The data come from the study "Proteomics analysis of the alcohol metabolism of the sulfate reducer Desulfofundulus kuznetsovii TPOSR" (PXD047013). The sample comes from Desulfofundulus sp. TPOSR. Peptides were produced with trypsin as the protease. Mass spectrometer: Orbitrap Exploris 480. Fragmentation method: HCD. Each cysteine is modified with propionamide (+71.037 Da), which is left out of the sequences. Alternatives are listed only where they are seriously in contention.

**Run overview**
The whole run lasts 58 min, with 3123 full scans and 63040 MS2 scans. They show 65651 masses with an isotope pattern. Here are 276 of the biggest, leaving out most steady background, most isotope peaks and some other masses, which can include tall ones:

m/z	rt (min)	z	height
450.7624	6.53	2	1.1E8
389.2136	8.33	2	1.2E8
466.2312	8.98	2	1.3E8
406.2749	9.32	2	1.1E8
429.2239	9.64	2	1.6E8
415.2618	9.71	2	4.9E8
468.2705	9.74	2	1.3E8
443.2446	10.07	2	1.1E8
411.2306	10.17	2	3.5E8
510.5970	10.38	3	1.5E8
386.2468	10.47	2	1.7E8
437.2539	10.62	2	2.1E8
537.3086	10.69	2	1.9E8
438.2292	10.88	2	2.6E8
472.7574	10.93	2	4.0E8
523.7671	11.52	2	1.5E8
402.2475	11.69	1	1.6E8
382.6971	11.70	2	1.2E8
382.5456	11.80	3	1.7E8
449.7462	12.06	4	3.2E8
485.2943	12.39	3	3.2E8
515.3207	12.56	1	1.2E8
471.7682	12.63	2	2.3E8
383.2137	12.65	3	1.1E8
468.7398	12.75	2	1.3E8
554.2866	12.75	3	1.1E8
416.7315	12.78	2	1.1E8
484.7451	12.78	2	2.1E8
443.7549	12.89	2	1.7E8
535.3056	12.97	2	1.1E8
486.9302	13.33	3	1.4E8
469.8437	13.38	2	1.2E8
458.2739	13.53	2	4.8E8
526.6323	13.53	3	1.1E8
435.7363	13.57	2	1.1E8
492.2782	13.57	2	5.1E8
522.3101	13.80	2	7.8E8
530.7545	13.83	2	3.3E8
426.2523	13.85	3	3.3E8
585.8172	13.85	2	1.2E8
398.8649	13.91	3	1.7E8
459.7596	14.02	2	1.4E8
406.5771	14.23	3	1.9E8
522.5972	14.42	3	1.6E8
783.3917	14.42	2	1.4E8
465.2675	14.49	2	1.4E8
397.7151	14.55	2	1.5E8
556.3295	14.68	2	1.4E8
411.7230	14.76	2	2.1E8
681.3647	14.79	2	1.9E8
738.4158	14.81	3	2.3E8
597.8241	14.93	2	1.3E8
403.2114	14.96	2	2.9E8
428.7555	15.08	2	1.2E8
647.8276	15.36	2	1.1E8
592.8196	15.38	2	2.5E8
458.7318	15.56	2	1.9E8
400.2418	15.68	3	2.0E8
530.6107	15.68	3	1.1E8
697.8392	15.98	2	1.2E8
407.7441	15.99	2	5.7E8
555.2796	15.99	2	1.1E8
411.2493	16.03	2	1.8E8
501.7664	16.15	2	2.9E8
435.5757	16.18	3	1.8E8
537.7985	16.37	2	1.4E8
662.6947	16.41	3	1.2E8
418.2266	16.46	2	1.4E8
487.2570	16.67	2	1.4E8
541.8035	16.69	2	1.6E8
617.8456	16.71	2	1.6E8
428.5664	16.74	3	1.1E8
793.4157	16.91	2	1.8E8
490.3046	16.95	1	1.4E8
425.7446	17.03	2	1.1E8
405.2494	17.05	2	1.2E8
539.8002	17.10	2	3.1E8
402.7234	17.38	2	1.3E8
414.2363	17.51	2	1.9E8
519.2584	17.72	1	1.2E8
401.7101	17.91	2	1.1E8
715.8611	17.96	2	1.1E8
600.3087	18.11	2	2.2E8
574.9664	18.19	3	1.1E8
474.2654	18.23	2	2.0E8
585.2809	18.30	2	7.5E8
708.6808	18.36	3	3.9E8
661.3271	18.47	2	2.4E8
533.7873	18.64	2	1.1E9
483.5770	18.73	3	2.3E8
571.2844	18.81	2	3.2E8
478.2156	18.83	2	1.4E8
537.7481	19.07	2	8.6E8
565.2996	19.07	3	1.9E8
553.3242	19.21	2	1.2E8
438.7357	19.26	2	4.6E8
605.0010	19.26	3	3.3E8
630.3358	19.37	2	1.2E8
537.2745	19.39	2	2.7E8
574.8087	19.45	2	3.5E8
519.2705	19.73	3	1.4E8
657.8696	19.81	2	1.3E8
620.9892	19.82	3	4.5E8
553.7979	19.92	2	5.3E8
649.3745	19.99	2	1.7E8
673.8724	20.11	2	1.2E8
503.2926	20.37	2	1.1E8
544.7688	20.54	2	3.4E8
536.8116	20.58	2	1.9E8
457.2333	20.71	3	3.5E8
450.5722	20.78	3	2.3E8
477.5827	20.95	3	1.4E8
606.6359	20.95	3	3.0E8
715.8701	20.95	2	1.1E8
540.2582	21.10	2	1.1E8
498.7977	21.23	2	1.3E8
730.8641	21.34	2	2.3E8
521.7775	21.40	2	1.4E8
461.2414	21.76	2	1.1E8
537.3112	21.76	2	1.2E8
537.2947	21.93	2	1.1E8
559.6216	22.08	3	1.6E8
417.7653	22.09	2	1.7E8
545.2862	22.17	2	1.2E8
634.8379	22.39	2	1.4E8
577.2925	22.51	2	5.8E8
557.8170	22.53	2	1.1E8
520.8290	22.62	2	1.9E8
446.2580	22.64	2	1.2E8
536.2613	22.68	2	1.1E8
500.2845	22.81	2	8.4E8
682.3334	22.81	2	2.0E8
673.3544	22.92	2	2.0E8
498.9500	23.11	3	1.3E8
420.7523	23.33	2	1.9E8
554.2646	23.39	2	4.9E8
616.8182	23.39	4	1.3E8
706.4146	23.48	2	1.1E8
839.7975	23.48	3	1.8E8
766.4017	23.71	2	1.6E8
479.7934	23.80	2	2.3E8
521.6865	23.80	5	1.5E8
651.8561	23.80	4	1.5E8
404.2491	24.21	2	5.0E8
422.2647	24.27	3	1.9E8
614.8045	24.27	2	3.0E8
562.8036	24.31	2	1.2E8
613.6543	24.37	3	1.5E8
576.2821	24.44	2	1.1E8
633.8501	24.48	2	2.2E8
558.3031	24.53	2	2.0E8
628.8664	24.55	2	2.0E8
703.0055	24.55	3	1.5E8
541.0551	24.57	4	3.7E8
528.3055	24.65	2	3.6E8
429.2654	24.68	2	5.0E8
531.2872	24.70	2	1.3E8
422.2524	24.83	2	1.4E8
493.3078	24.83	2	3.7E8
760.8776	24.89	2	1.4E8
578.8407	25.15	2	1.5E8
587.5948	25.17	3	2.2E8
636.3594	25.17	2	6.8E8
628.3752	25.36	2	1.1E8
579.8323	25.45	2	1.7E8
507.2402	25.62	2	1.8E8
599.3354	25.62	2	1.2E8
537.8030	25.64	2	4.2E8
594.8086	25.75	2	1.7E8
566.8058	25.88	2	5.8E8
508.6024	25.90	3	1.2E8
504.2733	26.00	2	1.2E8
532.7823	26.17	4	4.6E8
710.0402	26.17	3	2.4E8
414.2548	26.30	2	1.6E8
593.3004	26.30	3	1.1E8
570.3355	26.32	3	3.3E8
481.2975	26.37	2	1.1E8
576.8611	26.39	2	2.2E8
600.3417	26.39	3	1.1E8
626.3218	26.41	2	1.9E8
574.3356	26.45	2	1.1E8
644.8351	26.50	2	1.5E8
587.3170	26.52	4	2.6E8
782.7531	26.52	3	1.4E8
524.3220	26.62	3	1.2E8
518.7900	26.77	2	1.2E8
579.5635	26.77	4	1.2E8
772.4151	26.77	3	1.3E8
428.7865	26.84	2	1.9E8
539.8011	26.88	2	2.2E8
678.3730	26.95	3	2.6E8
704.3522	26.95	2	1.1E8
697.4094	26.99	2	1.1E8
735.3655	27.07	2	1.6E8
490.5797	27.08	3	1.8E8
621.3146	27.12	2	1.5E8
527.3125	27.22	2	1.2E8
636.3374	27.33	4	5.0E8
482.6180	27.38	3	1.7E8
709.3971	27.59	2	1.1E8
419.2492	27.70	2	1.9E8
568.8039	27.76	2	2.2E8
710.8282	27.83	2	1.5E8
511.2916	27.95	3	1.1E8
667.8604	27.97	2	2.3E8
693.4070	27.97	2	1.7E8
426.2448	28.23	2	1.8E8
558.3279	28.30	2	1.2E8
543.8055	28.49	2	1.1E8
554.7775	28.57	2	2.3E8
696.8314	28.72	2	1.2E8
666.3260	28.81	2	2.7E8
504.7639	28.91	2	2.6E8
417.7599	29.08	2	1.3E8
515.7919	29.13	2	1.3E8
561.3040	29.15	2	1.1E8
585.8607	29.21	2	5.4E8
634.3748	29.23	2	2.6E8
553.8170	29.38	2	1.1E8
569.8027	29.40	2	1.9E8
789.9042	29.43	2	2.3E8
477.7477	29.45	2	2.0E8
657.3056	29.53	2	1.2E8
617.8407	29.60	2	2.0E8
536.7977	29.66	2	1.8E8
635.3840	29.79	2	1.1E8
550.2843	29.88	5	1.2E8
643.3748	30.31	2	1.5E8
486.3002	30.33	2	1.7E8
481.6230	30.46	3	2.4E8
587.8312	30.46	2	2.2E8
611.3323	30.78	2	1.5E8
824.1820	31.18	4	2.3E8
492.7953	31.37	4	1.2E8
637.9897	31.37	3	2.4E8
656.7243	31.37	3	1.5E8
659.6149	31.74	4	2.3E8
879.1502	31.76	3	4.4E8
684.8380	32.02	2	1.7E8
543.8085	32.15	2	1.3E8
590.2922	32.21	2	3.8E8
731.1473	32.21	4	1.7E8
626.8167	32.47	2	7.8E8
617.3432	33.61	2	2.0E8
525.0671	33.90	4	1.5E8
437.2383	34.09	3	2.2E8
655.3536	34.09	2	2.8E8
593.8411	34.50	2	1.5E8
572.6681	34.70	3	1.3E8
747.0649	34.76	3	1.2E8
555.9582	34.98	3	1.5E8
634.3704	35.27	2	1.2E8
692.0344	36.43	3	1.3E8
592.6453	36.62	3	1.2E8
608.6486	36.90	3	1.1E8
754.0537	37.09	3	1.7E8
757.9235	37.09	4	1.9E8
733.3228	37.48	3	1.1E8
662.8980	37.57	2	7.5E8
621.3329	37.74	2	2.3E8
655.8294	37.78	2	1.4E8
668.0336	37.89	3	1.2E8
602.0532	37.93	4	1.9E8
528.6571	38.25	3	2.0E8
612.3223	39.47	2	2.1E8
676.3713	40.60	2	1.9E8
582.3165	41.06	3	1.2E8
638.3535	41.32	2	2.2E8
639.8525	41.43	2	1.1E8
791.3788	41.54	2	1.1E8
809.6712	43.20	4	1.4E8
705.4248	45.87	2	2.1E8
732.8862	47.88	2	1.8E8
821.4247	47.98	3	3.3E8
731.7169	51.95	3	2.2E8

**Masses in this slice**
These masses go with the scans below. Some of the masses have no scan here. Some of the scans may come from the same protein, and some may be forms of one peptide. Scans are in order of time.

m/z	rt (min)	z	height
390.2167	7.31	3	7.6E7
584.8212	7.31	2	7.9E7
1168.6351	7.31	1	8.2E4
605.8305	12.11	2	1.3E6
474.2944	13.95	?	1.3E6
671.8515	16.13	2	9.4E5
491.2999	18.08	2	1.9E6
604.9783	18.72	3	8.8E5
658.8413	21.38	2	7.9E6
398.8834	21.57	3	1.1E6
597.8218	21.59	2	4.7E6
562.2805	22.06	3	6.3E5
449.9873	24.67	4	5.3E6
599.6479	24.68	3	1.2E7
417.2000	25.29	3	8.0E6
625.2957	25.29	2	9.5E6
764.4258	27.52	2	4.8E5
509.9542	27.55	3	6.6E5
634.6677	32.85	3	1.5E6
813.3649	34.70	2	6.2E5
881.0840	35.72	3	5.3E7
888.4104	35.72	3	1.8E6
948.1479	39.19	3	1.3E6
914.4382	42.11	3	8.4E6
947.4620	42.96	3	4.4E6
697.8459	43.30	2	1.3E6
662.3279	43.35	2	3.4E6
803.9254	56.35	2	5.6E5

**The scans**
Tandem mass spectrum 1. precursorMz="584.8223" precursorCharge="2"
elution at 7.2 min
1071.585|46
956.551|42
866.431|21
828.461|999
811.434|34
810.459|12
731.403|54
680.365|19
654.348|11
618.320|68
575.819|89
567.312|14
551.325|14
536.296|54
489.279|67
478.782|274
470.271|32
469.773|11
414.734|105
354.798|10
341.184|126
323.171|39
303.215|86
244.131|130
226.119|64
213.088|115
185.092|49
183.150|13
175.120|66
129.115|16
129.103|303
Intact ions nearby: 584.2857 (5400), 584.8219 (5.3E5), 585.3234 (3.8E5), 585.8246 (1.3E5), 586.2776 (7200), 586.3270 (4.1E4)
Top candidate: PDKPIEGEKR
How sure: firm, 99%
From: 2-oxoglutarate ferredoxin oxidoreductase subunit alpha (SAMN02745219_02100, A0A1M6HUB1, Desulfofundulus thermosubterraneus)
Matched peaks: imm R at 129.115; y(1) at 175.120; a(2) at 185.092; b(2) at 213.088; internal-DK at 244.131; y(2) at 303.215; b(3)-H2O at 323.171; b(3) at 341.184; y(7)++ at 414.734; y(8)-H2O++ at 469.773; y(8)-NH3++ at 470.271; y(8)++ at 478.782; y(4) at 489.279; y(9)++ at 536.296; b(5) at 551.325; parent-H2O++ at 575.819; y(5) at 618.320; internal-PIEGEK at 654.348; b(6) at 680.365; y(6) at 731.403; y(7)-NH3 at 811.434; y(7) at 828.461; b(8) at 866.431; y(8) at 956.551; y(9) at 1071.585

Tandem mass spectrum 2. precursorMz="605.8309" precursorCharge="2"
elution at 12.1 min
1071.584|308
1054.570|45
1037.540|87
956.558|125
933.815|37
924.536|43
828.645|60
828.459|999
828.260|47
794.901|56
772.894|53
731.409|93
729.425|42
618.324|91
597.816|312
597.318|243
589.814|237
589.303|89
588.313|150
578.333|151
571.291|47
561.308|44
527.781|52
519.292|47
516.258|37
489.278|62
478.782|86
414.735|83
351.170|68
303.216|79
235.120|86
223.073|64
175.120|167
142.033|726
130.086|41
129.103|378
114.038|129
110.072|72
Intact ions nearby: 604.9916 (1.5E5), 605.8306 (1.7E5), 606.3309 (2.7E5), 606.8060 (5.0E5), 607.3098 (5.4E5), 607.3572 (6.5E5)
Against scan 1, this peptide measures about 42.02 Da heavier. The peaks in common include scan 1's y(4), y(5), y(6), y(7), y(7)++, y(8), y(8)++ and y(9).
Top candidate: (+42.01)-PDKPIEGEKR
How sure: firm, 99%
From: 2-oxoglutarate ferredoxin oxidoreductase subunit alpha (SAMN02745219_02100, A0A1M6HUB1, Desulfofundulus thermosubterraneus)
Matched peaks: y(1) at 175.120; y(2) at 303.216; y(7)++ at 414.735; y(8)++ at 478.782; y(4) at 489.278; y(9)-NH3++ at 527.781; parent-NH3++ at 597.318; parent-NH3++ isotope at 597.816; y(5) at 618.324; y(6) at 731.409; y(7) at 828.459; y(8) at 956.558; y(9) at 1071.584

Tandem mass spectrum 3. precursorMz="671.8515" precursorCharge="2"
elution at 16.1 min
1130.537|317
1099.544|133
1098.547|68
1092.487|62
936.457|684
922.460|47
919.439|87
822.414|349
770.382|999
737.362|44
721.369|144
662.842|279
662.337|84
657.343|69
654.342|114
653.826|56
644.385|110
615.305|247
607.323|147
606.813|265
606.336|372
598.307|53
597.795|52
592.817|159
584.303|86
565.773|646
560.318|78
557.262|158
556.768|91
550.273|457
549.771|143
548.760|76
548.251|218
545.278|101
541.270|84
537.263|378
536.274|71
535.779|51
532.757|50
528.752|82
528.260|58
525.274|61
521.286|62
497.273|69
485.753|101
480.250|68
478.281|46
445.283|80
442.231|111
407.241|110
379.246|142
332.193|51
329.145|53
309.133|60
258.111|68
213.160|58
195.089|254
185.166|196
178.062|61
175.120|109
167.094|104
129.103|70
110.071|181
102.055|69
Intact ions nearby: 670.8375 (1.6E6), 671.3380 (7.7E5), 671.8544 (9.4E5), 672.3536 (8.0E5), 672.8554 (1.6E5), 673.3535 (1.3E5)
Top candidate: LVGHNTDGAGFVR
How sure: firm, 99%
From: Shikimate dehydrogenase (NADP(+)) (aroE, A0A1M6GF23, Desulfofundulus thermosubterraneus)
Matched peaks: imm H at 110.071; internal-GH-CO at 167.094; y(1) at 175.120; a(2) at 185.166; internal-GH at 195.089; b(2) at 213.160; internal-GHN at 309.133; a(4) at 379.246; b(4) at 407.241; y(4) at 478.281; b(5) at 521.286; y(10)-H2O++ at 528.260; y(10)-NH3++ at 528.752; y(10)++ at 537.263; y(11)-H2O++ at 556.768; y(11)-NH3++ at 557.262; y(11)++ at 565.773; y(6) at 606.336; y(12)++ at 615.305; parent-H2O++ at 662.842; y(7) at 721.369; b(7) at 737.362; y(8) at 822.414; y(9)-NH3 at 919.439; y(9) at 936.457; y(11) at 1130.537

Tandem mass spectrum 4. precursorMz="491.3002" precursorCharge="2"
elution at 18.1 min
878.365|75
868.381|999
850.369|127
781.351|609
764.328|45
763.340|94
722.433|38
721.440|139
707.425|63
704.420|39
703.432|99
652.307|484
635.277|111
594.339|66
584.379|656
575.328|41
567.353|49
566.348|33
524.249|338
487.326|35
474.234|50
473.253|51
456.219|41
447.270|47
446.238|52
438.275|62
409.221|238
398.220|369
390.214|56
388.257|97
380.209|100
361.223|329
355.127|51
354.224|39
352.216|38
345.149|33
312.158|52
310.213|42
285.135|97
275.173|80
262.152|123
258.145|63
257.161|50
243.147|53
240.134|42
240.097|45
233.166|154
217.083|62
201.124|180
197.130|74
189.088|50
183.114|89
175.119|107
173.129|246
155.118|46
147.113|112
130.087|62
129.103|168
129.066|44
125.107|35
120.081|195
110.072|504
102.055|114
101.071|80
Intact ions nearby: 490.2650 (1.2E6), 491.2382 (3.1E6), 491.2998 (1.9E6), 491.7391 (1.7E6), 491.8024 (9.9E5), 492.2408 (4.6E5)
Top candidate: LFHPVIQK
How sure: firm, 99%
From: Wadjet protein JetD C-terminal domain-containing protein (SAMN02745219_02382, A0A1M6INT8, Desulfofundulus thermosubterraneus)
Matched peaks: imm Q at 101.071; imm H at 110.072; imm F at 120.081; y(1)-H2O at 129.103; y(1)-NH3 at 130.087; y(1) at 147.113; a(2) at 233.166; y(2)-H2O at 257.161; y(2)-NH3 at 258.145; y(2) at 275.173; internal-PVI at 310.213; y(6)++ at 361.223; b(3)-H2O at 380.209; y(3) at 388.257; b(3) at 398.220; internal-PVIQ at 438.275; internal-HPVI at 447.270; y(4) at 487.326; a(5) at 566.348; y(5)-NH3 at 567.353; y(5) at 584.379; b(5) at 594.339; b(6) at 707.425; y(6) at 721.440

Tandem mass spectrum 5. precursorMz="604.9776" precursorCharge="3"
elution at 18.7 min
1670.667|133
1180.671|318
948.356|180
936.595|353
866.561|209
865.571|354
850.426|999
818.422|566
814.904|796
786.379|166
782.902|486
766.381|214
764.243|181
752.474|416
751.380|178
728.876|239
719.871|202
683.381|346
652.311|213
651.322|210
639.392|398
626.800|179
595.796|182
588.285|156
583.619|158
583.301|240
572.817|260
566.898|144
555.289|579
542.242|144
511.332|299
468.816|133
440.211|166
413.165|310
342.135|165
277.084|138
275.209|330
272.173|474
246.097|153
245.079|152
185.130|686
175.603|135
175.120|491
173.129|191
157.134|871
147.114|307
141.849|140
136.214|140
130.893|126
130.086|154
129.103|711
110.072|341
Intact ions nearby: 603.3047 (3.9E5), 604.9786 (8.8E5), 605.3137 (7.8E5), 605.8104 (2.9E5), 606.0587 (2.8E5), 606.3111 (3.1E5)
Top candidate: IAGDEM(+15.99)DEAIIQHVKK
How sure: firm, 99%
From: Cell shape-determining protein MreB (mreB, A0A1M6FJQ7, Desulfofundulus thermosubterraneus)
Matched peaks: imm H at 110.072; y(1)-H2O at 129.103; y(1)-NH3 at 130.086; y(1) at 147.114; a(2) at 157.134; b(2) at 185.130; y(2) at 275.209; internal-EM(+15.99) at 277.084; y(4) at 511.332; y(5) at 639.392; y(12)-H2O++ at 719.871; y(12)++ at 728.876; y(6) at 752.474; y(14)-CH4SO++ at 782.902; y(13)++ at 786.379; y(14)++ at 814.904; y(15)-CH4SO++ at 818.422; y(15)++ at 850.426; y(7) at 865.571; y(8) at 936.595; b(9) at 948.356; y(10) at 1180.671

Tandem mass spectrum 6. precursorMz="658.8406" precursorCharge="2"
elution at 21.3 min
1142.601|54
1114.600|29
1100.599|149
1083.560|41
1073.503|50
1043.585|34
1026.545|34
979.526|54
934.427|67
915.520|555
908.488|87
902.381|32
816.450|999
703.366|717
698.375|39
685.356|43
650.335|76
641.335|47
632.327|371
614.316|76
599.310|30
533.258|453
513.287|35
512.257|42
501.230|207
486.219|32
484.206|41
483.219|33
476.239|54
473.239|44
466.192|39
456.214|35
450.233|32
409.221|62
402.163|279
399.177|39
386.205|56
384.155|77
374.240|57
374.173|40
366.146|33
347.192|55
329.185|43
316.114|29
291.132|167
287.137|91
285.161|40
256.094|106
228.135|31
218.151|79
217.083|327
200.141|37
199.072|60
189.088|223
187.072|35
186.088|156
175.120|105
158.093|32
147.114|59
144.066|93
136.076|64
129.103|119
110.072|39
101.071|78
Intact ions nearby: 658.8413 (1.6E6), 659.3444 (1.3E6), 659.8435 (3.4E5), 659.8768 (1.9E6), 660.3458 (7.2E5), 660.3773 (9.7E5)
Top candidate: DTGQVLAVGEEAK
How sure: firm, 99%
From: Cell shape-determining protein MreB (mreB, A0A1M6FJQ7, Desulfofundulus thermosubterraneus)
Matched peaks: imm Q at 101.071; y(1)-H2O at 129.103; y(1) at 147.114; internal-GQ-CO at 158.093; internal-GQ at 186.088; internal-GE at 187.072; a(2) at 189.088; b(2)-H2O at 199.072; y(2)-H2O at 200.141; b(2) at 217.083; y(2) at 218.151; internal-QV at 228.135; b(3)-H2O at 256.094; internal-TGQ at 287.137; internal-GEE at 316.114; y(3)-H2O at 329.185; y(3) at 347.192; b(4)-H2O at 384.155; internal-TGQV at 386.205; b(4) at 402.163; a(5) at 473.239; y(4) at 476.239; b(5)-H2O at 483.219; b(5)-NH3 at 484.206; b(5) at 501.230; y(10)-H2O++ at 513.287; y(5) at 533.258; b(6) at 614.316; y(6) at 632.327; parent-NH3++ at 650.335; b(7) at 685.356; y(7) at 703.366; y(8) at 816.450; y(9) at 915.520; y(10)-NH3 at 1026.545; y(10) at 1043.585; y(11) at 1100.599

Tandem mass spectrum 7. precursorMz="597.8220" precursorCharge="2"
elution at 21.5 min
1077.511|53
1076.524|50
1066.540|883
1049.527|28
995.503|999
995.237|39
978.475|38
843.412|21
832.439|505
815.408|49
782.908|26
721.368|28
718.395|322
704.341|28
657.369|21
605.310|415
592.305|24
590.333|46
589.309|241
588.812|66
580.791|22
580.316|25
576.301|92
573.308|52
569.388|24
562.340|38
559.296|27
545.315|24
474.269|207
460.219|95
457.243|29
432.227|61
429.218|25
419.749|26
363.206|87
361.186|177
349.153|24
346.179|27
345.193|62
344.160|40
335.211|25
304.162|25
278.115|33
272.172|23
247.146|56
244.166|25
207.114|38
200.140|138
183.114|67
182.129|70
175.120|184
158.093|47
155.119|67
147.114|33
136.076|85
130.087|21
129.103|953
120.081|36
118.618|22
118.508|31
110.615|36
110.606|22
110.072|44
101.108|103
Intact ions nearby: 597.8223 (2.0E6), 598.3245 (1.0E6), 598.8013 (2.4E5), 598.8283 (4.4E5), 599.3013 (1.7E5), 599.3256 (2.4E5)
Top candidate: KAYNLMIGER
How sure: firm, 99%
From: Cell shape-determining protein MreB (mreB, A0A1M6FJQ7, Desulfofundulus thermosubterraneus)
Matched peaks: a(1) at 101.108; imm Y at 136.076; y(1)-NH3 at 158.093; y(1) at 175.120; b(2)-H2O at 182.129; b(2)-NH3 at 183.114; b(2) at 200.140; internal-YN at 278.115; y(2) at 304.162; a(3) at 335.211; y(3)-NH3 at 344.160; b(3)-H2O at 345.193; b(3)-NH3 at 346.179; internal-AYN at 349.153; y(3) at 361.186; b(3) at 363.206; y(4)-NH3 at 457.243; b(4)-NH3 at 460.219; y(4) at 474.269; a(5) at 562.340; b(5)-NH3 at 573.308; parent-H2O++ at 588.812; parent-NH3++ at 589.309; b(5) at 590.333; y(5) at 605.310; b(6)-NH3 at 704.341; y(6) at 718.395; b(6) at 721.368; y(7)-NH3 at 815.408; y(7) at 832.439; y(8)-NH3 at 978.475; y(8) at 995.503; y(9) at 1066.540

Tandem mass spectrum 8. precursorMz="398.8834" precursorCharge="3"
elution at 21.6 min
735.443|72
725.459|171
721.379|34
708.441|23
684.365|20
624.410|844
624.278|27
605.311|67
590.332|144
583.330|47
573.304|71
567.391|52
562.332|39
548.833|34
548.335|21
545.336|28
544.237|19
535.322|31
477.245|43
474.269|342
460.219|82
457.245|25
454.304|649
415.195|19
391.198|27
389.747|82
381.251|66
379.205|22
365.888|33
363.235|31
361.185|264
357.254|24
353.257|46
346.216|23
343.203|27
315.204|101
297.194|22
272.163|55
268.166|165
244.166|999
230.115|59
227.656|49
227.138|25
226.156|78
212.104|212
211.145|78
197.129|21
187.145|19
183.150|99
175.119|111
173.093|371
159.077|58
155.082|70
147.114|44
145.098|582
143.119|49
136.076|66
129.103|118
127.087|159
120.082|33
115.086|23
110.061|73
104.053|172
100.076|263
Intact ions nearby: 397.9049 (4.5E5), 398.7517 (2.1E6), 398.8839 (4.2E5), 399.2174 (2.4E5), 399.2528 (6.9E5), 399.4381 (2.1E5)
Same neutral mass as scan 7, in a different charge state and at about the same time. The peaks in common include scan 7's b(5), b(6), y(1), y(3), y(4) and y(5).
Top candidate: KAYNLMIGER
How sure: firm, 99%
From: Cell shape-determining protein MreB (mreB, A0A1M6FJQ7, Desulfofundulus thermosubterraneus)
Matched peaks: imm M at 104.053; imm Y at 136.076; y(1) at 175.119; y(3) at 361.185; y(4)-NH3 at 457.245; b(4)-NH3 at 460.219; y(4) at 474.269; b(4) at 477.245; b(5)-NH3 at 573.304; b(5) at 590.332; y(5) at 605.311; b(6) at 721.379

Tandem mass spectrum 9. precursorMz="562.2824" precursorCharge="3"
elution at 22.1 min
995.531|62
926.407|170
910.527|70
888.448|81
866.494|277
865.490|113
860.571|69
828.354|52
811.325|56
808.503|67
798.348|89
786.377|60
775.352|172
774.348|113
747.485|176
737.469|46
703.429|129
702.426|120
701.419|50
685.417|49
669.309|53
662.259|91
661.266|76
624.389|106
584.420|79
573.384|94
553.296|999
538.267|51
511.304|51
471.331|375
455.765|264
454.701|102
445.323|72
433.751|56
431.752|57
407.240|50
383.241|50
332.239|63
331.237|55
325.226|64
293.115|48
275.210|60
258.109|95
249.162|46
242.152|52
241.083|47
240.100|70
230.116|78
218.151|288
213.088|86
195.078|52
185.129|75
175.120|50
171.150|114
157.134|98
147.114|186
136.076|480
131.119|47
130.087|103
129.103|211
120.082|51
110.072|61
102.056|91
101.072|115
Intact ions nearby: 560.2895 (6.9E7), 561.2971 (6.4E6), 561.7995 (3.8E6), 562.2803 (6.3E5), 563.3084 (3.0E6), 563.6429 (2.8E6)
Against scan 5, this peptide measures about 128.09 Da lighter. The peaks in common include scan 5's b(2) and y(1). Moved by the same mass: scan 5's y(4) to 383.241 (y(3) here), y(5) to 511.304 (y(4) here), y(6) to 624.389 (y(5) here), y(7) to 737.469 (y(6) here), y(8) to 808.503 (y(7) here).
Top candidate: IAGDEM(+15.99)DEAIIQHVK
How sure: good, 90%
From: Cell shape-determining protein MreB (mreB, A0A1M6FJQ7, Desulfofundulus thermosubterraneus)
Matched peaks: imm Q at 101.072; imm E at 102.056; imm H at 110.072; y(1)-H2O at 129.103; y(1)-NH3 at 130.087; y(1) at 147.114; a(2) at 157.134; b(2) at 185.129; b(3) at 242.152; y(3) at 383.241; y(4) at 511.304; y(5) at 624.389; y(6) at 737.469; y(14)++ at 786.377; y(7) at 808.503

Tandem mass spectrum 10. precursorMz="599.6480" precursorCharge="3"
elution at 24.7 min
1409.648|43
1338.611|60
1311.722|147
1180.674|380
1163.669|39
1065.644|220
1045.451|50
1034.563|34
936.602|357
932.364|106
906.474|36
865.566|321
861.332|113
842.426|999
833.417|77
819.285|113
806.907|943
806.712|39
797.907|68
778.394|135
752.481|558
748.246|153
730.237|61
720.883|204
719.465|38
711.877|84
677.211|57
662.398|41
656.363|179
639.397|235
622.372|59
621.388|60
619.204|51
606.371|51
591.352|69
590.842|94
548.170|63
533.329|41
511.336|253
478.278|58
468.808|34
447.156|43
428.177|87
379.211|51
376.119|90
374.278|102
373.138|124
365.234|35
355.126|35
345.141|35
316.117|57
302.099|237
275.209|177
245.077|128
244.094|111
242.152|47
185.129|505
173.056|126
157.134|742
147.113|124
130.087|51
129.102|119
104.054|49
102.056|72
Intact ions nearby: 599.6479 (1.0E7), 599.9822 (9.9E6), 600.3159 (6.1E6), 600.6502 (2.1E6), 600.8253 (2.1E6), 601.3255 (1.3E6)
Relative to scan 5, this peptide measures about 15.99 Da lighter. Recurring here: that scan's y(1), y(2), y(4), y(5), y(6), y(7), y(8) and y(10). Moved by the same mass, divided by the ion's charge: that scan's b(9) to 932.364, y(12)++ to 720.883, y(13)++ to 778.394, y(14)++ to 806.907, y(15)++ to 842.426.
Top candidate: IAGDEMDEAIIQHVKK
How sure: firm, 99%
From: Cell shape-determining protein MreB (mreB, A0A1M6FJQ7, Desulfofundulus thermosubterraneus)
Matched peaks: imm E at 102.056; imm M at 104.054; y(1)-H2O at 129.102; y(1)-NH3 at 130.087; y(1) at 147.113; a(2) at 157.134; internal-GD at 173.056; b(2) at 185.129; b(3) at 242.152; internal-AGD at 244.094; internal-DE at 245.077; y(2) at 275.209; internal-GDE at 302.099; internal-DEA at 316.117; internal-HVK at 365.234; internal-AGDE at 373.138; y(3) at 374.278; internal-DEM at 376.119; internal-IQH at 379.211; internal-MDEA at 447.156; y(8)++ at 468.808; internal-IQHV at 478.278; y(4) at 511.336; y(9)++ at 533.329; y(10)++ at 590.842; y(5)-NH3 at 622.372; y(5) at 639.397; y(11)++ at 656.363; y(12)-H2O++ at 711.877; y(12)++ at 720.883; y(6) at 752.481; y(13)++ at 778.394; y(14)-H2O++ at 797.907; y(14)++ at 806.907; y(15)-H2O++ at 833.417; y(15)++ at 842.426; b(8) at 861.332; y(7) at 865.566; b(9) at 932.364; y(8) at 936.602; b(10) at 1045.451; y(9) at 1065.644; y(10) at 1180.674; y(11) at 1311.722

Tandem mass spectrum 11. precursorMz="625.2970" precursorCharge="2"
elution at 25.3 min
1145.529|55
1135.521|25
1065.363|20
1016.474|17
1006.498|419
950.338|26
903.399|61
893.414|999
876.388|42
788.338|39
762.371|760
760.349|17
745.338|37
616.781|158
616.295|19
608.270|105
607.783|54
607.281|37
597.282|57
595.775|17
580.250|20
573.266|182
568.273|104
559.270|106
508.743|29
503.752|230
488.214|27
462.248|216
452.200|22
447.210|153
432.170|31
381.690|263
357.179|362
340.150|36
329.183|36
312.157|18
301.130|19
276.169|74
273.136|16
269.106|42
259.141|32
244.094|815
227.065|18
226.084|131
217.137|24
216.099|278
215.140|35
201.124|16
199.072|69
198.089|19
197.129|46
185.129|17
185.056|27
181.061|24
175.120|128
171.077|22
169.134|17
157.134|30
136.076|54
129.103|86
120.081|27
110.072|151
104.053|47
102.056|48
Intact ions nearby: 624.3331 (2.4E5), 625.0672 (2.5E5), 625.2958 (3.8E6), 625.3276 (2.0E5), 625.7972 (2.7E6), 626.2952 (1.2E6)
Top candidate: NEIMHYWTR
How sure: firm, 99%
From: 2-oxoglutarate ferredoxin oxidoreductase subunit alpha (SAMN02745219_02100, A0A1M6HUB1, Desulfofundulus thermosubterraneus)
Matched peaks: imm E at 102.056; imm M at 104.053; imm H at 110.072; imm Y at 136.076; y(1) at 175.120; a(2) at 216.099; b(2)-H2O at 226.084; b(2)-NH3 at 227.065; b(2) at 244.094; y(2)-NH3 at 259.141; internal-MH at 269.106; internal-HY-CO at 273.136; y(2) at 276.169; internal-HY at 301.130; a(3) at 329.183; b(3)-NH3 at 340.150; b(3) at 357.179; y(5)++ at 381.690; internal-MHY at 432.170; y(6)++ at 447.210; y(3) at 462.248; b(4) at 488.214; y(7)++ at 503.752; y(8)-H2O++ at 559.270; y(8)++ at 568.273; parent-H2O++ at 616.295; parent-NH3++ at 616.781; a(6) at 760.349; y(5) at 762.371; b(6) at 788.338; y(6)-NH3 at 876.388; y(6) at 893.414; y(7) at 1006.498

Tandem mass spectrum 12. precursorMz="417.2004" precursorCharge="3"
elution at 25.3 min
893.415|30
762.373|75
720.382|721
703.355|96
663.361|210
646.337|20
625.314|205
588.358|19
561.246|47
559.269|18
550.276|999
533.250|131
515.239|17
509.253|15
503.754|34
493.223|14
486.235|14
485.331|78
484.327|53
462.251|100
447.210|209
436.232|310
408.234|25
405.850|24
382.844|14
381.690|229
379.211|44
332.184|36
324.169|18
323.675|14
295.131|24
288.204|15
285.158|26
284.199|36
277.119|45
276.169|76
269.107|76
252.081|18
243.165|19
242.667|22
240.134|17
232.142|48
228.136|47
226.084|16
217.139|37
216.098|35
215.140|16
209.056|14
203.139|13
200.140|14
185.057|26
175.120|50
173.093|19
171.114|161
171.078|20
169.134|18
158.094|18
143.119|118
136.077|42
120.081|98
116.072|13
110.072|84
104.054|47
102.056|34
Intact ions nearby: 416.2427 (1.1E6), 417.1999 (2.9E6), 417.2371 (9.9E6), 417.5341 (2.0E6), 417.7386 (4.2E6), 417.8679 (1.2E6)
Same neutral mass as scan 11, at another charge and at about the same time. Recurring here: scan 11's y(1), y(2), y(3), y(5), y(5)++, y(6), y(6)++ and y(7)++.
Top candidate: NEIMHYWTR
How sure: firm, 99%
From: 2-oxoglutarate ferredoxin oxidoreductase subunit alpha (SAMN02745219_02100, A0A1M6HUB1, Desulfofundulus thermosubterraneus)
Matched peaks: imm E at 102.056; imm M at 104.054; imm H at 110.072; imm Y at 136.077; y(1)-NH3 at 158.094; y(1) at 175.120; a(2) at 216.098; b(2)-H2O at 226.084; y(2) at 276.169; y(5)++ at 381.690; y(6)++ at 447.210; y(3) at 462.251; y(7)++ at 503.754; y(8)-H2O++ at 559.269; y(4) at 625.314; y(5) at 762.373; y(6) at 893.415

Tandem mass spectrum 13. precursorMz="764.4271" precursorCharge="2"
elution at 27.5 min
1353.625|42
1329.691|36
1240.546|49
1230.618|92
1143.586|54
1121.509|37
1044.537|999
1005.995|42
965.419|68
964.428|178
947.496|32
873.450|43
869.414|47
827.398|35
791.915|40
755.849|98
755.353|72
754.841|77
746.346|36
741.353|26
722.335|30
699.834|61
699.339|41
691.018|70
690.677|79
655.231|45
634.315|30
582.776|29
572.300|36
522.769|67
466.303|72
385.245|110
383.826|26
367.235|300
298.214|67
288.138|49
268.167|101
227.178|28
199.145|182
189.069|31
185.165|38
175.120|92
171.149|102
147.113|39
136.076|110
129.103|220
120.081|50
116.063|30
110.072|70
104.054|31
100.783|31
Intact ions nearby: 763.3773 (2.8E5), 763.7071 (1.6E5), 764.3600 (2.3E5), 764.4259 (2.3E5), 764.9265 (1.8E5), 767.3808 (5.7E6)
Top candidate: VVVSVPSGVTAVEER
How sure: good, 90%
From: a variant or close relative of Cell shape-determining protein MreB (mreB, A0A1M6FJQ7, Desulfofundulus thermosubterraneus)
Matched peaks: a(2) at 171.149; y(1) at 175.120; b(2) at 199.145; b(3) at 298.214; b(4)-H2O at 367.235; b(4) at 385.245; b(5)-H2O at 466.303; y(10)++ at 522.769; y(11)++ at 572.300; y(9) at 947.496; y(10) at 1044.537; y(11) at 1143.586; y(12) at 1230.618; y(13) at 1329.691

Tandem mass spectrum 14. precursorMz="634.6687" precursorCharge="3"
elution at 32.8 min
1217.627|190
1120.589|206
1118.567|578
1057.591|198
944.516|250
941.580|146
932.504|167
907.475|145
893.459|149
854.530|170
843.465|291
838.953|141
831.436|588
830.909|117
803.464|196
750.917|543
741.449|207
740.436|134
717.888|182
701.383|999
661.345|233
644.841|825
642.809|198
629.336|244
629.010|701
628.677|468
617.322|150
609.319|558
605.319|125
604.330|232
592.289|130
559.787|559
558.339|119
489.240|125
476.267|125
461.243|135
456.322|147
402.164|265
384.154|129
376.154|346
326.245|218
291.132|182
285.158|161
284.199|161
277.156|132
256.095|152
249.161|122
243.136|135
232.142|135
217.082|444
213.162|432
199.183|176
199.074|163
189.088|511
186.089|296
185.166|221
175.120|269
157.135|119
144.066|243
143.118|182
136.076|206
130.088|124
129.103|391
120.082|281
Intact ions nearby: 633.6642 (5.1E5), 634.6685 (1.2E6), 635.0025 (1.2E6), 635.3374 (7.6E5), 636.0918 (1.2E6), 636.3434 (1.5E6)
Compared with scan 6, the neutral mass is about 585.32 Da heavier. Recurring here: scan 6's b(2) and b(4). Moved by the same mass: scan 6's y(2) to 803.464 (y(7) here), y(3) to 932.504 (y(8) here), y(5) to 1118.567 (y(10) here), y(6) to 1217.627 (y(11) here).
Top candidate: DTGQVLAVGEEAKQMIGR
How sure: firm, 99%
From: Cell shape-determining protein MreB (mreB, A0A1M6FJQ7, Desulfofundulus thermosubterraneus)
Matched peaks: y(1) at 175.120; internal-VL-CO at 185.166; internal-GQ at 186.089; a(2) at 189.088; b(2)-H2O at 199.074; internal-VL at 213.162; b(2) at 217.082; y(2) at 232.142; b(3)-H2O at 256.095; internal-VLA at 284.199; internal-GQV at 285.158; b(4)-H2O at 384.154; b(4) at 402.164; y(4) at 476.267; y(10)++ at 559.787; y(5) at 604.330; y(11)++ at 609.319; y(12)++ at 644.841; y(13)++ at 701.383; y(14)++ at 750.917; y(7) at 803.464; y(16)++ at 843.465; y(8) at 932.504; y(10) at 1118.567; y(11) at 1217.627

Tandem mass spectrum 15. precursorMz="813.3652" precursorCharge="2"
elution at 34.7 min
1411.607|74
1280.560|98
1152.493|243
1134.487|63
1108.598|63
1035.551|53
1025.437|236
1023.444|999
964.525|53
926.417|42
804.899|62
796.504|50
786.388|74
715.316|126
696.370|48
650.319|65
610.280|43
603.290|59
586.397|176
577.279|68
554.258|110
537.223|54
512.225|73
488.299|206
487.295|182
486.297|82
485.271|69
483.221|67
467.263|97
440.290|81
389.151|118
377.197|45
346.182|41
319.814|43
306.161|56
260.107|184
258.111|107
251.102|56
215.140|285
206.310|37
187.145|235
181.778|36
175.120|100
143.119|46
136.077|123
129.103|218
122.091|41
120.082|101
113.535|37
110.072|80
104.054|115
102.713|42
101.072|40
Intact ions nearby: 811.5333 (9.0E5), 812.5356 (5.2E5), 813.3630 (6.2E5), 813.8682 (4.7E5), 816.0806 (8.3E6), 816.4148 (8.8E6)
Top candidate: TLMQEPMSMAEAMR
How sure: firm, 99%
From: 2-oxoglutarate ferredoxin oxidoreductase subunit alpha (SAMN02745219_02100, A0A1M6HUB1, Desulfofundulus thermosubterraneus)
Matched peaks: imm Q at 101.072; imm M at 104.054; y(1) at 175.120; a(2) at 187.145; b(2) at 215.140; internal-QE at 258.111; internal-MQ at 260.107; y(2) at 306.161; b(3) at 346.182; y(3) at 377.197; internal-MQE at 389.151; y(9)++ at 512.225; y(5) at 577.279; b(5) at 603.290; y(9) at 1023.444; y(10)-H2O at 1134.487; y(10) at 1152.493; y(11) at 1280.560; y(12) at 1411.607

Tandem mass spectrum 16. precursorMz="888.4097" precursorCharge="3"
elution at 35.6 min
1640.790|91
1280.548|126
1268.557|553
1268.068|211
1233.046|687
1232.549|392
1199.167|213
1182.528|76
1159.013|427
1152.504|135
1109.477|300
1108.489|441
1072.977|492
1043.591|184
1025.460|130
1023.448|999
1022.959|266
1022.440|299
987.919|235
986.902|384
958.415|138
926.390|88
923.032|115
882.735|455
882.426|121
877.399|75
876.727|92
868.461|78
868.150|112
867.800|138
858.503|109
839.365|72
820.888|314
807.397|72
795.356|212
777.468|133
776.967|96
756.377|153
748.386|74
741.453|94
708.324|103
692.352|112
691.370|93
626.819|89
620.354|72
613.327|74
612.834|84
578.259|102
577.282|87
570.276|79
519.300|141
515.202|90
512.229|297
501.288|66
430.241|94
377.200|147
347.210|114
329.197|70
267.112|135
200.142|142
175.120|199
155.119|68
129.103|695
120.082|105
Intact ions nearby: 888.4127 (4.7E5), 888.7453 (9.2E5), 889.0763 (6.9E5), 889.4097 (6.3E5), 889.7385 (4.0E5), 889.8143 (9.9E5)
Top candidate: none found

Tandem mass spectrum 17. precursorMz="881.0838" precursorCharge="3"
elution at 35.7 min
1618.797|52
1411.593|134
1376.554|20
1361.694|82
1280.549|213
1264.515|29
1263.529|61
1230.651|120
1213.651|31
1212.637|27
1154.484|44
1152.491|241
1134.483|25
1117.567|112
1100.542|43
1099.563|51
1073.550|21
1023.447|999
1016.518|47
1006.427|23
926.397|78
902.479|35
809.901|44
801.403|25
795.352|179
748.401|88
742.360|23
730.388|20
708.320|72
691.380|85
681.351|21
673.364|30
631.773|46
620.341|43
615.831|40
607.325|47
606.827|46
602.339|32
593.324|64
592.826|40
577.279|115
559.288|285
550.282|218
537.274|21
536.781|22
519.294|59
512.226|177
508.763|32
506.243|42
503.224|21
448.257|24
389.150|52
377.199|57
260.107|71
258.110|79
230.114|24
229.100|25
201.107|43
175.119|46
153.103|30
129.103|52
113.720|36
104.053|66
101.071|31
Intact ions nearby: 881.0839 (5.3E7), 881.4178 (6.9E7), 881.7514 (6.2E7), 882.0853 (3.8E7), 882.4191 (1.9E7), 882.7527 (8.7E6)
Compared with scan 15, the neutral mass is about 1015.51 Da heavier. Shared peaks include scan 15's y(1), y(3), y(5), y(9), y(9)++, y(10), y(11) and y(12). Moved by the same mass: that scan's b(2) to 1230.651 (b(13) here), b(3) to 1361.694 (b(14) here), b(5) to 1618.797 (b(16) here).
Top candidate: KAFTATAGPGNTLMQEPMSMAEAMR
How sure: firm, 99%
From: 2-oxoglutarate ferredoxin oxidoreductase subunit alpha (SAMN02745219_02100, A0A1M6HUB1, Desulfofundulus thermosubterraneus)
Matched peaks: imm Q at 101.071; imm M at 104.053; y(1) at 175.119; internal-PM-CO at 201.107; internal-PM at 229.100; internal-TAG at 230.114; internal-QE at 258.110; internal-MQ at 260.107; y(3) at 377.199; internal-MQE at 389.150; b(4) at 448.257; y(9)-H2O++ at 503.224; y(4) at 506.243; b(11)++ at 508.763; y(9)++ at 512.226; b(5) at 519.294; b(12)-H2O++ at 550.282; b(12)++ at 559.288; y(5) at 577.279; b(6)-H2O at 602.339; b(13)-H2O++ at 606.827; b(13)-H2O++ isotope at 607.325; b(13)++ at 615.831; b(6) at 620.341; y(11)-H2O++ at 631.773; b(7)-H2O at 673.364; b(14)++ at 681.351; b(7) at 691.380; y(6) at 708.320; b(8)-H2O at 730.388; b(8) at 748.401; y(7) at 795.352; b(16)++ at 809.901; b(10) at 902.479; y(8) at 926.397; y(9)-NH3 at 1006.427; b(11) at 1016.518; y(9) at 1023.447; b(12)-H2O at 1099.563; b(12)-NH3 at 1100.542; b(12) at 1117.567; y(10)-H2O at 1134.483; y(10) at 1152.491; b(13)-H2O at 1212.637; b(13) at 1230.651; y(11)-NH3 at 1263.529; y(11) at 1280.549; b(14) at 1361.694; y(12) at 1411.593; b(16) at 1618.797

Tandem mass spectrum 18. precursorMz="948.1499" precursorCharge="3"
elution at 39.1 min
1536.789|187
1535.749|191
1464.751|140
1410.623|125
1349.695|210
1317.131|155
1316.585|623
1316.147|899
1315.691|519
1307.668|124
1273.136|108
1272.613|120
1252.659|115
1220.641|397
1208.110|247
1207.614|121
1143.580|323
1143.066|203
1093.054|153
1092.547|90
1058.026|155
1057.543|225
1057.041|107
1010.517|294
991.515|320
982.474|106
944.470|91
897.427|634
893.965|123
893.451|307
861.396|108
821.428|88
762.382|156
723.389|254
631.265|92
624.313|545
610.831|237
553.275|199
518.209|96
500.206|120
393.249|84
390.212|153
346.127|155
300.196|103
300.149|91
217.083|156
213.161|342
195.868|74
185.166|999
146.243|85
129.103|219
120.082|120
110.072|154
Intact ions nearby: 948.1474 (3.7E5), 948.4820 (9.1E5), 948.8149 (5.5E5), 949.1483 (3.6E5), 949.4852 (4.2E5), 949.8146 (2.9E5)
Top candidate: LVSEETAMPVHLADEPLLCVAYGTGR
How sure: firm, 99%
From: Cell shape-determining protein MreB (mreB, A0A1M6FJQ7, Desulfofundulus thermosubterraneus)
Matched peaks: imm H at 110.072; a(2) at 185.166; b(2) at 213.161; internal-SE at 217.083; b(3) at 300.196; internal-SEE at 346.127; y(4) at 390.212; y(5) at 553.275; y(11)++ at 610.831; y(6) at 624.313; y(7) at 723.389; b(8) at 861.396; y(16)++ at 893.451; y(8) at 897.427; y(18)++ at 991.515; y(9) at 1010.517; y(19)++ at 1057.041; b(10) at 1057.543; y(20)++ at 1092.547; y(20)++ isotope at 1093.054; y(21)++ at 1143.066; y(22)++ at 1207.614; y(22)++ isotope at 1208.110; y(11) at 1220.641; b(12) at 1307.668; y(12) at 1349.695; y(13) at 1464.751; y(14) at 1535.749

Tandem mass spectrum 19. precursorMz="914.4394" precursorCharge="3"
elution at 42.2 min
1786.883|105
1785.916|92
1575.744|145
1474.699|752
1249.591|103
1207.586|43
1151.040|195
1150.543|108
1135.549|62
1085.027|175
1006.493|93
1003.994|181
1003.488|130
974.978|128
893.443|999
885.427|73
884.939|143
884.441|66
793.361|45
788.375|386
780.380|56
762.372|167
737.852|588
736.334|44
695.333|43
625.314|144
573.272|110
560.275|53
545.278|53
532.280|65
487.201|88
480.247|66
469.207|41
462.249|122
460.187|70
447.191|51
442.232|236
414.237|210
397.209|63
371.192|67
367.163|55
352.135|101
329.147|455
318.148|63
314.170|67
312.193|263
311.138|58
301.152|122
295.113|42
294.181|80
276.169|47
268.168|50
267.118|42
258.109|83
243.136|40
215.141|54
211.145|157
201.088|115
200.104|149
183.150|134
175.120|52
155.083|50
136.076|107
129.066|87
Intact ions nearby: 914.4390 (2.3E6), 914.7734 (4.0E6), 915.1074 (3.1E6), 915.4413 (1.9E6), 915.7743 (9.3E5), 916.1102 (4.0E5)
Relative to scan 11, this peptide measures about 1491.72 Da heavier. Shared peaks include scan 11's y(1), y(2), y(3), y(5) and y(7).
Top candidate: AGAEIMYGYPITPQNEIMHYWTR
How sure: firm, 99%
From: 2-oxoglutarate ferredoxin oxidoreductase subunit alpha (SAMN02745219_02100, A0A1M6HUB1, Desulfofundulus thermosubterraneus)
Matched peaks: b(2) at 129.066; imm Y at 136.076; y(1) at 175.120; internal-PI-CO at 183.150; b(3) at 200.104; internal-AE at 201.088; internal-PI at 211.145; internal-IT at 215.141; internal-EI at 243.136; internal-GAE at 258.109; internal-MY-CO at 267.118; y(2) at 276.169; internal-PIT-H2O at 294.181; internal-MY at 295.113; a(4) at 301.152; b(4)-H2O at 311.138; internal-PIT at 312.193; internal-AEI at 314.170; internal-GYP at 318.148; b(4) at 329.147; internal-MYG at 352.135; internal-GAEI at 371.192; a(5) at 414.237; b(5) at 442.232; y(3) at 462.249; internal-PQNE at 469.207; a(6) at 545.278; b(6) at 573.272; y(4) at 625.314; b(7) at 736.334; y(11)++ at 737.852; y(5) at 762.372; y(12)++ at 788.375; b(8) at 793.361; y(14)-H2O++ at 884.441; y(14)-NH3++ at 884.939; y(14)++ at 893.443; y(15)++ at 974.978; y(16)++ at 1003.488; y(16)++ isotope at 1003.994; y(7) at 1006.493; y(17)++ at 1085.027; y(8) at 1135.549; y(18)++ at 1150.543; y(18)++ isotope at 1151.040; y(9) at 1249.591; y(11) at 1474.699; y(12) at 1575.744

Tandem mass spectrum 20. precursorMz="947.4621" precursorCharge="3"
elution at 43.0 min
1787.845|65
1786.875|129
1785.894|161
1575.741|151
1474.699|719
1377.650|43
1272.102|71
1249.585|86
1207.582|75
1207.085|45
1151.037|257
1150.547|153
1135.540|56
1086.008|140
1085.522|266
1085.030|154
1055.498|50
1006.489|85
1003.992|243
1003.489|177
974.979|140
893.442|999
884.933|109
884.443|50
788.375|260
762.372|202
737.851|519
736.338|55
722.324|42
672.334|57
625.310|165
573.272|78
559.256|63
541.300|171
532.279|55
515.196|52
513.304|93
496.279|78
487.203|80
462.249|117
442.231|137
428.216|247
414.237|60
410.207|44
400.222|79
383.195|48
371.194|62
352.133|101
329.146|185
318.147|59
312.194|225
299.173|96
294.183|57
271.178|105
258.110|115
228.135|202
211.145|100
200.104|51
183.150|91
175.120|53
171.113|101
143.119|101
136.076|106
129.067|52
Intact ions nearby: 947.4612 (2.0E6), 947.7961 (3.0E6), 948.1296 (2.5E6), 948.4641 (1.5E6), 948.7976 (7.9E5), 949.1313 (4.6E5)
Relative to scan 19, this peptide measures about 99.07 Da heavier. The peaks in common include that scan's y(11)++, y(12), y(12)++, y(14)++, y(15)++, y(16)++, y(17)++ and y(18)++. Shifted by that mass: scan 19's b(2) to 228.135 (b(3) here), b(3) to 299.173 (b(4) here), b(4) to 428.216 (b(5) here), b(5) to 541.300 (b(6) here).
Top candidate: VAGAEIMYGYPITPQNEIMHYWTR
How sure: firm, 99%
From: 2-oxoglutarate ferredoxin oxidoreductase subunit alpha (SAMN02745219_02100, A0A1M6HUB1, Desulfofundulus thermosubterraneus)
Matched peaks: internal-AG at 129.067; imm Y at 136.076; a(2) at 143.119; b(2) at 171.113; y(1) at 175.120; internal-PI-CO at 183.150; internal-AGA at 200.104; internal-PI at 211.145; b(3) at 228.135; internal-GAE at 258.110; a(4) at 271.178; internal-PIT-H2O at 294.183; b(4) at 299.173; internal-PIT at 312.194; internal-GYP at 318.147; internal-AGAE at 329.146; internal-MYG at 352.133; internal-GAEI at 371.194; a(5) at 400.222; b(5)-H2O at 410.207; b(5) at 428.216; y(3) at 462.249; a(6) at 513.304; internal-MYGY at 515.196; b(6) at 541.300; y(4) at 625.310; y(11)++ at 737.851; y(5) at 762.372; y(12)++ at 788.375; y(14)-H2O++ at 884.443; y(14)-NH3++ at 884.933; y(14)++ at 893.442; y(15)++ at 974.979; y(16)++ at 1003.489; y(16)++ isotope at 1003.992; y(7) at 1006.489; b(10) at 1055.498; y(17)++ at 1085.030; y(17)++ isotope at 1085.522; y(8) at 1135.540; y(18)++ at 1150.547; y(19)++ at 1207.085; y(19)++ isotope at 1207.582; y(9) at 1249.585; y(10) at 1377.650; y(11) at 1474.699; y(12) at 1575.741; y(14) at 1785.894

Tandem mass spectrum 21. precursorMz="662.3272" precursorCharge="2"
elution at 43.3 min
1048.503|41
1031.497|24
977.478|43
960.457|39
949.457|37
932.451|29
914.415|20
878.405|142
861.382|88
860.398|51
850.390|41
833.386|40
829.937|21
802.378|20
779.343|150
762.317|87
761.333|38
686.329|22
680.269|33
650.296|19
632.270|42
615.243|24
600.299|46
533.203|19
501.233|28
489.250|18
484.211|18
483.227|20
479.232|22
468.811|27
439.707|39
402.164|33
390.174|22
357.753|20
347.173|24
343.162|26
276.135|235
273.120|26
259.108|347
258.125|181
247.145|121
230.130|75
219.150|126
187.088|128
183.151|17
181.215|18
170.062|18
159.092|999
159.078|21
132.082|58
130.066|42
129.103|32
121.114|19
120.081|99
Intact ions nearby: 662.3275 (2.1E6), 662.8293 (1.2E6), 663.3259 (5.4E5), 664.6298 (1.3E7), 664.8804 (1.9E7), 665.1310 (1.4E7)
Top candidate: VFMTGNEVVAWA
How sure: firm, 99%
From: 2-oxoglutarate ferredoxin oxidoreductase subunit alpha (SAMN02745219_02100, A0A1M6HUB1, Desulfofundulus thermosubterraneus)
Matched peaks: imm F at 120.081; internal-TG at 159.078; imm W at 159.092; a(2) at 219.150; b(2) at 247.145; y(2)-H2O at 258.125; internal-TGN at 273.120; y(2) at 276.135; internal-NEV at 343.162; y(3) at 347.173; internal-TGNE at 402.164; b(4) at 479.232; b(6) at 650.296; b(7)-H2O at 761.333; b(7)-NH3 at 762.317; b(7) at 779.343; b(8)-H2O at 860.398; b(8)-NH3 at 861.382; b(8) at 878.405; b(9)-NH3 at 960.457; b(9) at 977.478; b(10)-NH3 at 1031.497; b(10) at 1048.503

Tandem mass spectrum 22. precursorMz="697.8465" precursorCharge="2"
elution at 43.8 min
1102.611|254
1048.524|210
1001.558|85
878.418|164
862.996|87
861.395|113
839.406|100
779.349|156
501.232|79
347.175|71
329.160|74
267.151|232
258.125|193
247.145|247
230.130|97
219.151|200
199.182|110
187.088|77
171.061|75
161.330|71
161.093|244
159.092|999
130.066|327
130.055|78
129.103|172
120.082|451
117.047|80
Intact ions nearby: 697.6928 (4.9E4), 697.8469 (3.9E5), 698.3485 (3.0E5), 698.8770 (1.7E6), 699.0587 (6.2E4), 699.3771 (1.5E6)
Against scan 21, this peptide measures about 71.04 Da heavier. Recurring here: scan 21's b(2), b(7), b(8) and b(10). Moved by the same mass: that scan's y(2) to 347.175 (y(3) here).
Top candidate: VFMTGNEVVAWAA
How sure: good, 90%
From: 2-oxoglutarate ferredoxin oxidoreductase subunit alpha (SAMN02745219_02100, A0A1M6HUB1, Desulfofundulus thermosubterraneus)
Matched peaks: imm F at 120.082; imm W at 159.092; y(2) at 161.093; a(2) at 219.151; internal-AW-CO at 230.130; b(2) at 247.145; internal-AW at 258.125; y(3) at 347.175; b(7) at 779.349; b(8)-NH3 at 861.395; b(8) at 878.418; b(10) at 1048.524

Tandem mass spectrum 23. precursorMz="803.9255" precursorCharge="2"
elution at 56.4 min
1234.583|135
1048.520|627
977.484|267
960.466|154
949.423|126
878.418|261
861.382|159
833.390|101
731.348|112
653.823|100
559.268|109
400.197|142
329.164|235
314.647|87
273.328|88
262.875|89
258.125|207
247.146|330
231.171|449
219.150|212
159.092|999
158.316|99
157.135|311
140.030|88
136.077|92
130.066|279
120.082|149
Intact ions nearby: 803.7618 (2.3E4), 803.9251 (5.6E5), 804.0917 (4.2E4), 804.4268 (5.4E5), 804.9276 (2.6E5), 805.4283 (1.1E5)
Compared with scan 22, the neutral mass is about 212.16 Da heavier. The peaks in common include scan 22's b(2), b(8) and b(10).
Top candidate: VFMTGNEVVAWAALV
How sure: good, 85%
From: 2-oxoglutarate ferredoxin oxidoreductase subunit alpha (SAMN02745219_02100, A0A1M6HUB1, Desulfofundulus thermosubterraneus)
Matched peaks: imm F at 120.082; imm W at 159.092; a(2) at 219.150; y(2) at 231.171; b(2) at 247.146; internal-AW at 258.125; internal-AWA at 329.164; b(8)-NH3 at 861.382; b(8) at 878.418; b(9)-NH3 at 960.466; b(9) at 977.484; b(10) at 1048.520; b(11) at 1234.583

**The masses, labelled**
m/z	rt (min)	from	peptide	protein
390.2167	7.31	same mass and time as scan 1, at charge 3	PDKPIEGEKR	2-oxoglutarate ferredoxin oxidoreductase subunit alpha (A0A1M6HUB1)
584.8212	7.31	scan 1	PDKPIEGEKR	2-oxoglutarate ferredoxin oxidoreductase subunit alpha (A0A1M6HUB1)
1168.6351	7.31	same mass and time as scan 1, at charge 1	PDKPIEGEKR	2-oxoglutarate ferredoxin oxidoreductase subunit alpha (A0A1M6HUB1)
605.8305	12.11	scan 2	(+42.01)-PDKPIEGEKR	2-oxoglutarate ferredoxin oxidoreductase subunit alpha (A0A1M6HUB1)
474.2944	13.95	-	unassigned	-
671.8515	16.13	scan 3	LVGHNTDGAGFVR	aroE
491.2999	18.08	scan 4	LFHPVIQK	Wadjet protein JetD C-terminal domain-containing protein (A0A1M6INT8)
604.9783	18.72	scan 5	IAGDEM(+15.99)DEAIIQHVKK	mreB
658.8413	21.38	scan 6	DTGQVLAVGEEAK	mreB
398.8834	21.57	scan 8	KAYNLMIGER	mreB
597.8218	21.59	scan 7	KAYNLMIGER	mreB
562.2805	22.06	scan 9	IAGDEM(+15.99)DEAIIQHVK	mreB
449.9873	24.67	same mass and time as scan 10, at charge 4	IAGDEMDEAIIQHVKK	mreB
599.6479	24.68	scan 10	IAGDEMDEAIIQHVKK	mreB
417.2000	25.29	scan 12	NEIMHYWTR	2-oxoglutarate ferredoxin oxidoreductase subunit alpha (A0A1M6HUB1)
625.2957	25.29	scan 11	NEIMHYWTR	2-oxoglutarate ferredoxin oxidoreductase subunit alpha (A0A1M6HUB1)
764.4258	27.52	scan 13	VVVSVPSGVTAVEER	a variant or close relative of mreB
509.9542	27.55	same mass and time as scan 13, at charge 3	VVVSVPSGVTAVEER	a variant or close relative of mreB
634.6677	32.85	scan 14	DTGQVLAVGEEAKQMIGR	mreB
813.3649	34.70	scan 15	TLMQEPMSMAEAMR	2-oxoglutarate ferredoxin oxidoreductase subunit alpha (A0A1M6HUB1)
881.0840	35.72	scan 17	KAFTATAGPGNTLMQEPMSMAEAMR	2-oxoglutarate ferredoxin oxidoreductase subunit alpha (A0A1M6HUB1)
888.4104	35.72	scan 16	unassigned	-
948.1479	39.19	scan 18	LVSEETAMPVHLADEPLLCVAYGTGR	mreB
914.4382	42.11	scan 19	AGAEIMYGYPITPQNEIMHYWTR	2-oxoglutarate ferredoxin oxidoreductase subunit alpha (A0A1M6HUB1)
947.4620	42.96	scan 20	VAGAEIMYGYPITPQNEIMHYWTR	2-oxoglutarate ferredoxin oxidoreductase subunit alpha (A0A1M6HUB1)
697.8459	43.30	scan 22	VFMTGNEVVAWAA	2-oxoglutarate ferredoxin oxidoreductase subunit alpha (A0A1M6HUB1)
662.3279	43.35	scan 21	VFMTGNEVVAWA	2-oxoglutarate ferredoxin oxidoreductase subunit alpha (A0A1M6HUB1)
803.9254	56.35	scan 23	VFMTGNEVVAWAALV	2-oxoglutarate ferredoxin oxidoreductase subunit alpha (A0A1M6HUB1)

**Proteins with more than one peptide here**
- Scans 1, 2, 11, 12, 15, 17, 19, 20, 21, 22 and 23: 9 peptides of 2-oxoglutarate ferredoxin oxidoreductase subunit alpha (SAMN02745219_02100, A0A1M6HUB1, Desulfofundulus thermosubterraneus). These scans cover residues 2-49 and 80-104 of its 362 residues.
- Scans 5, 6, 7, 8, 9, 10, 13, 14 and 18: 7 peptides of Cell shape-determining protein MreB (mreB, A0A1M6FJQ7, Desulfofundulus thermosubterraneus) or of its close relatives.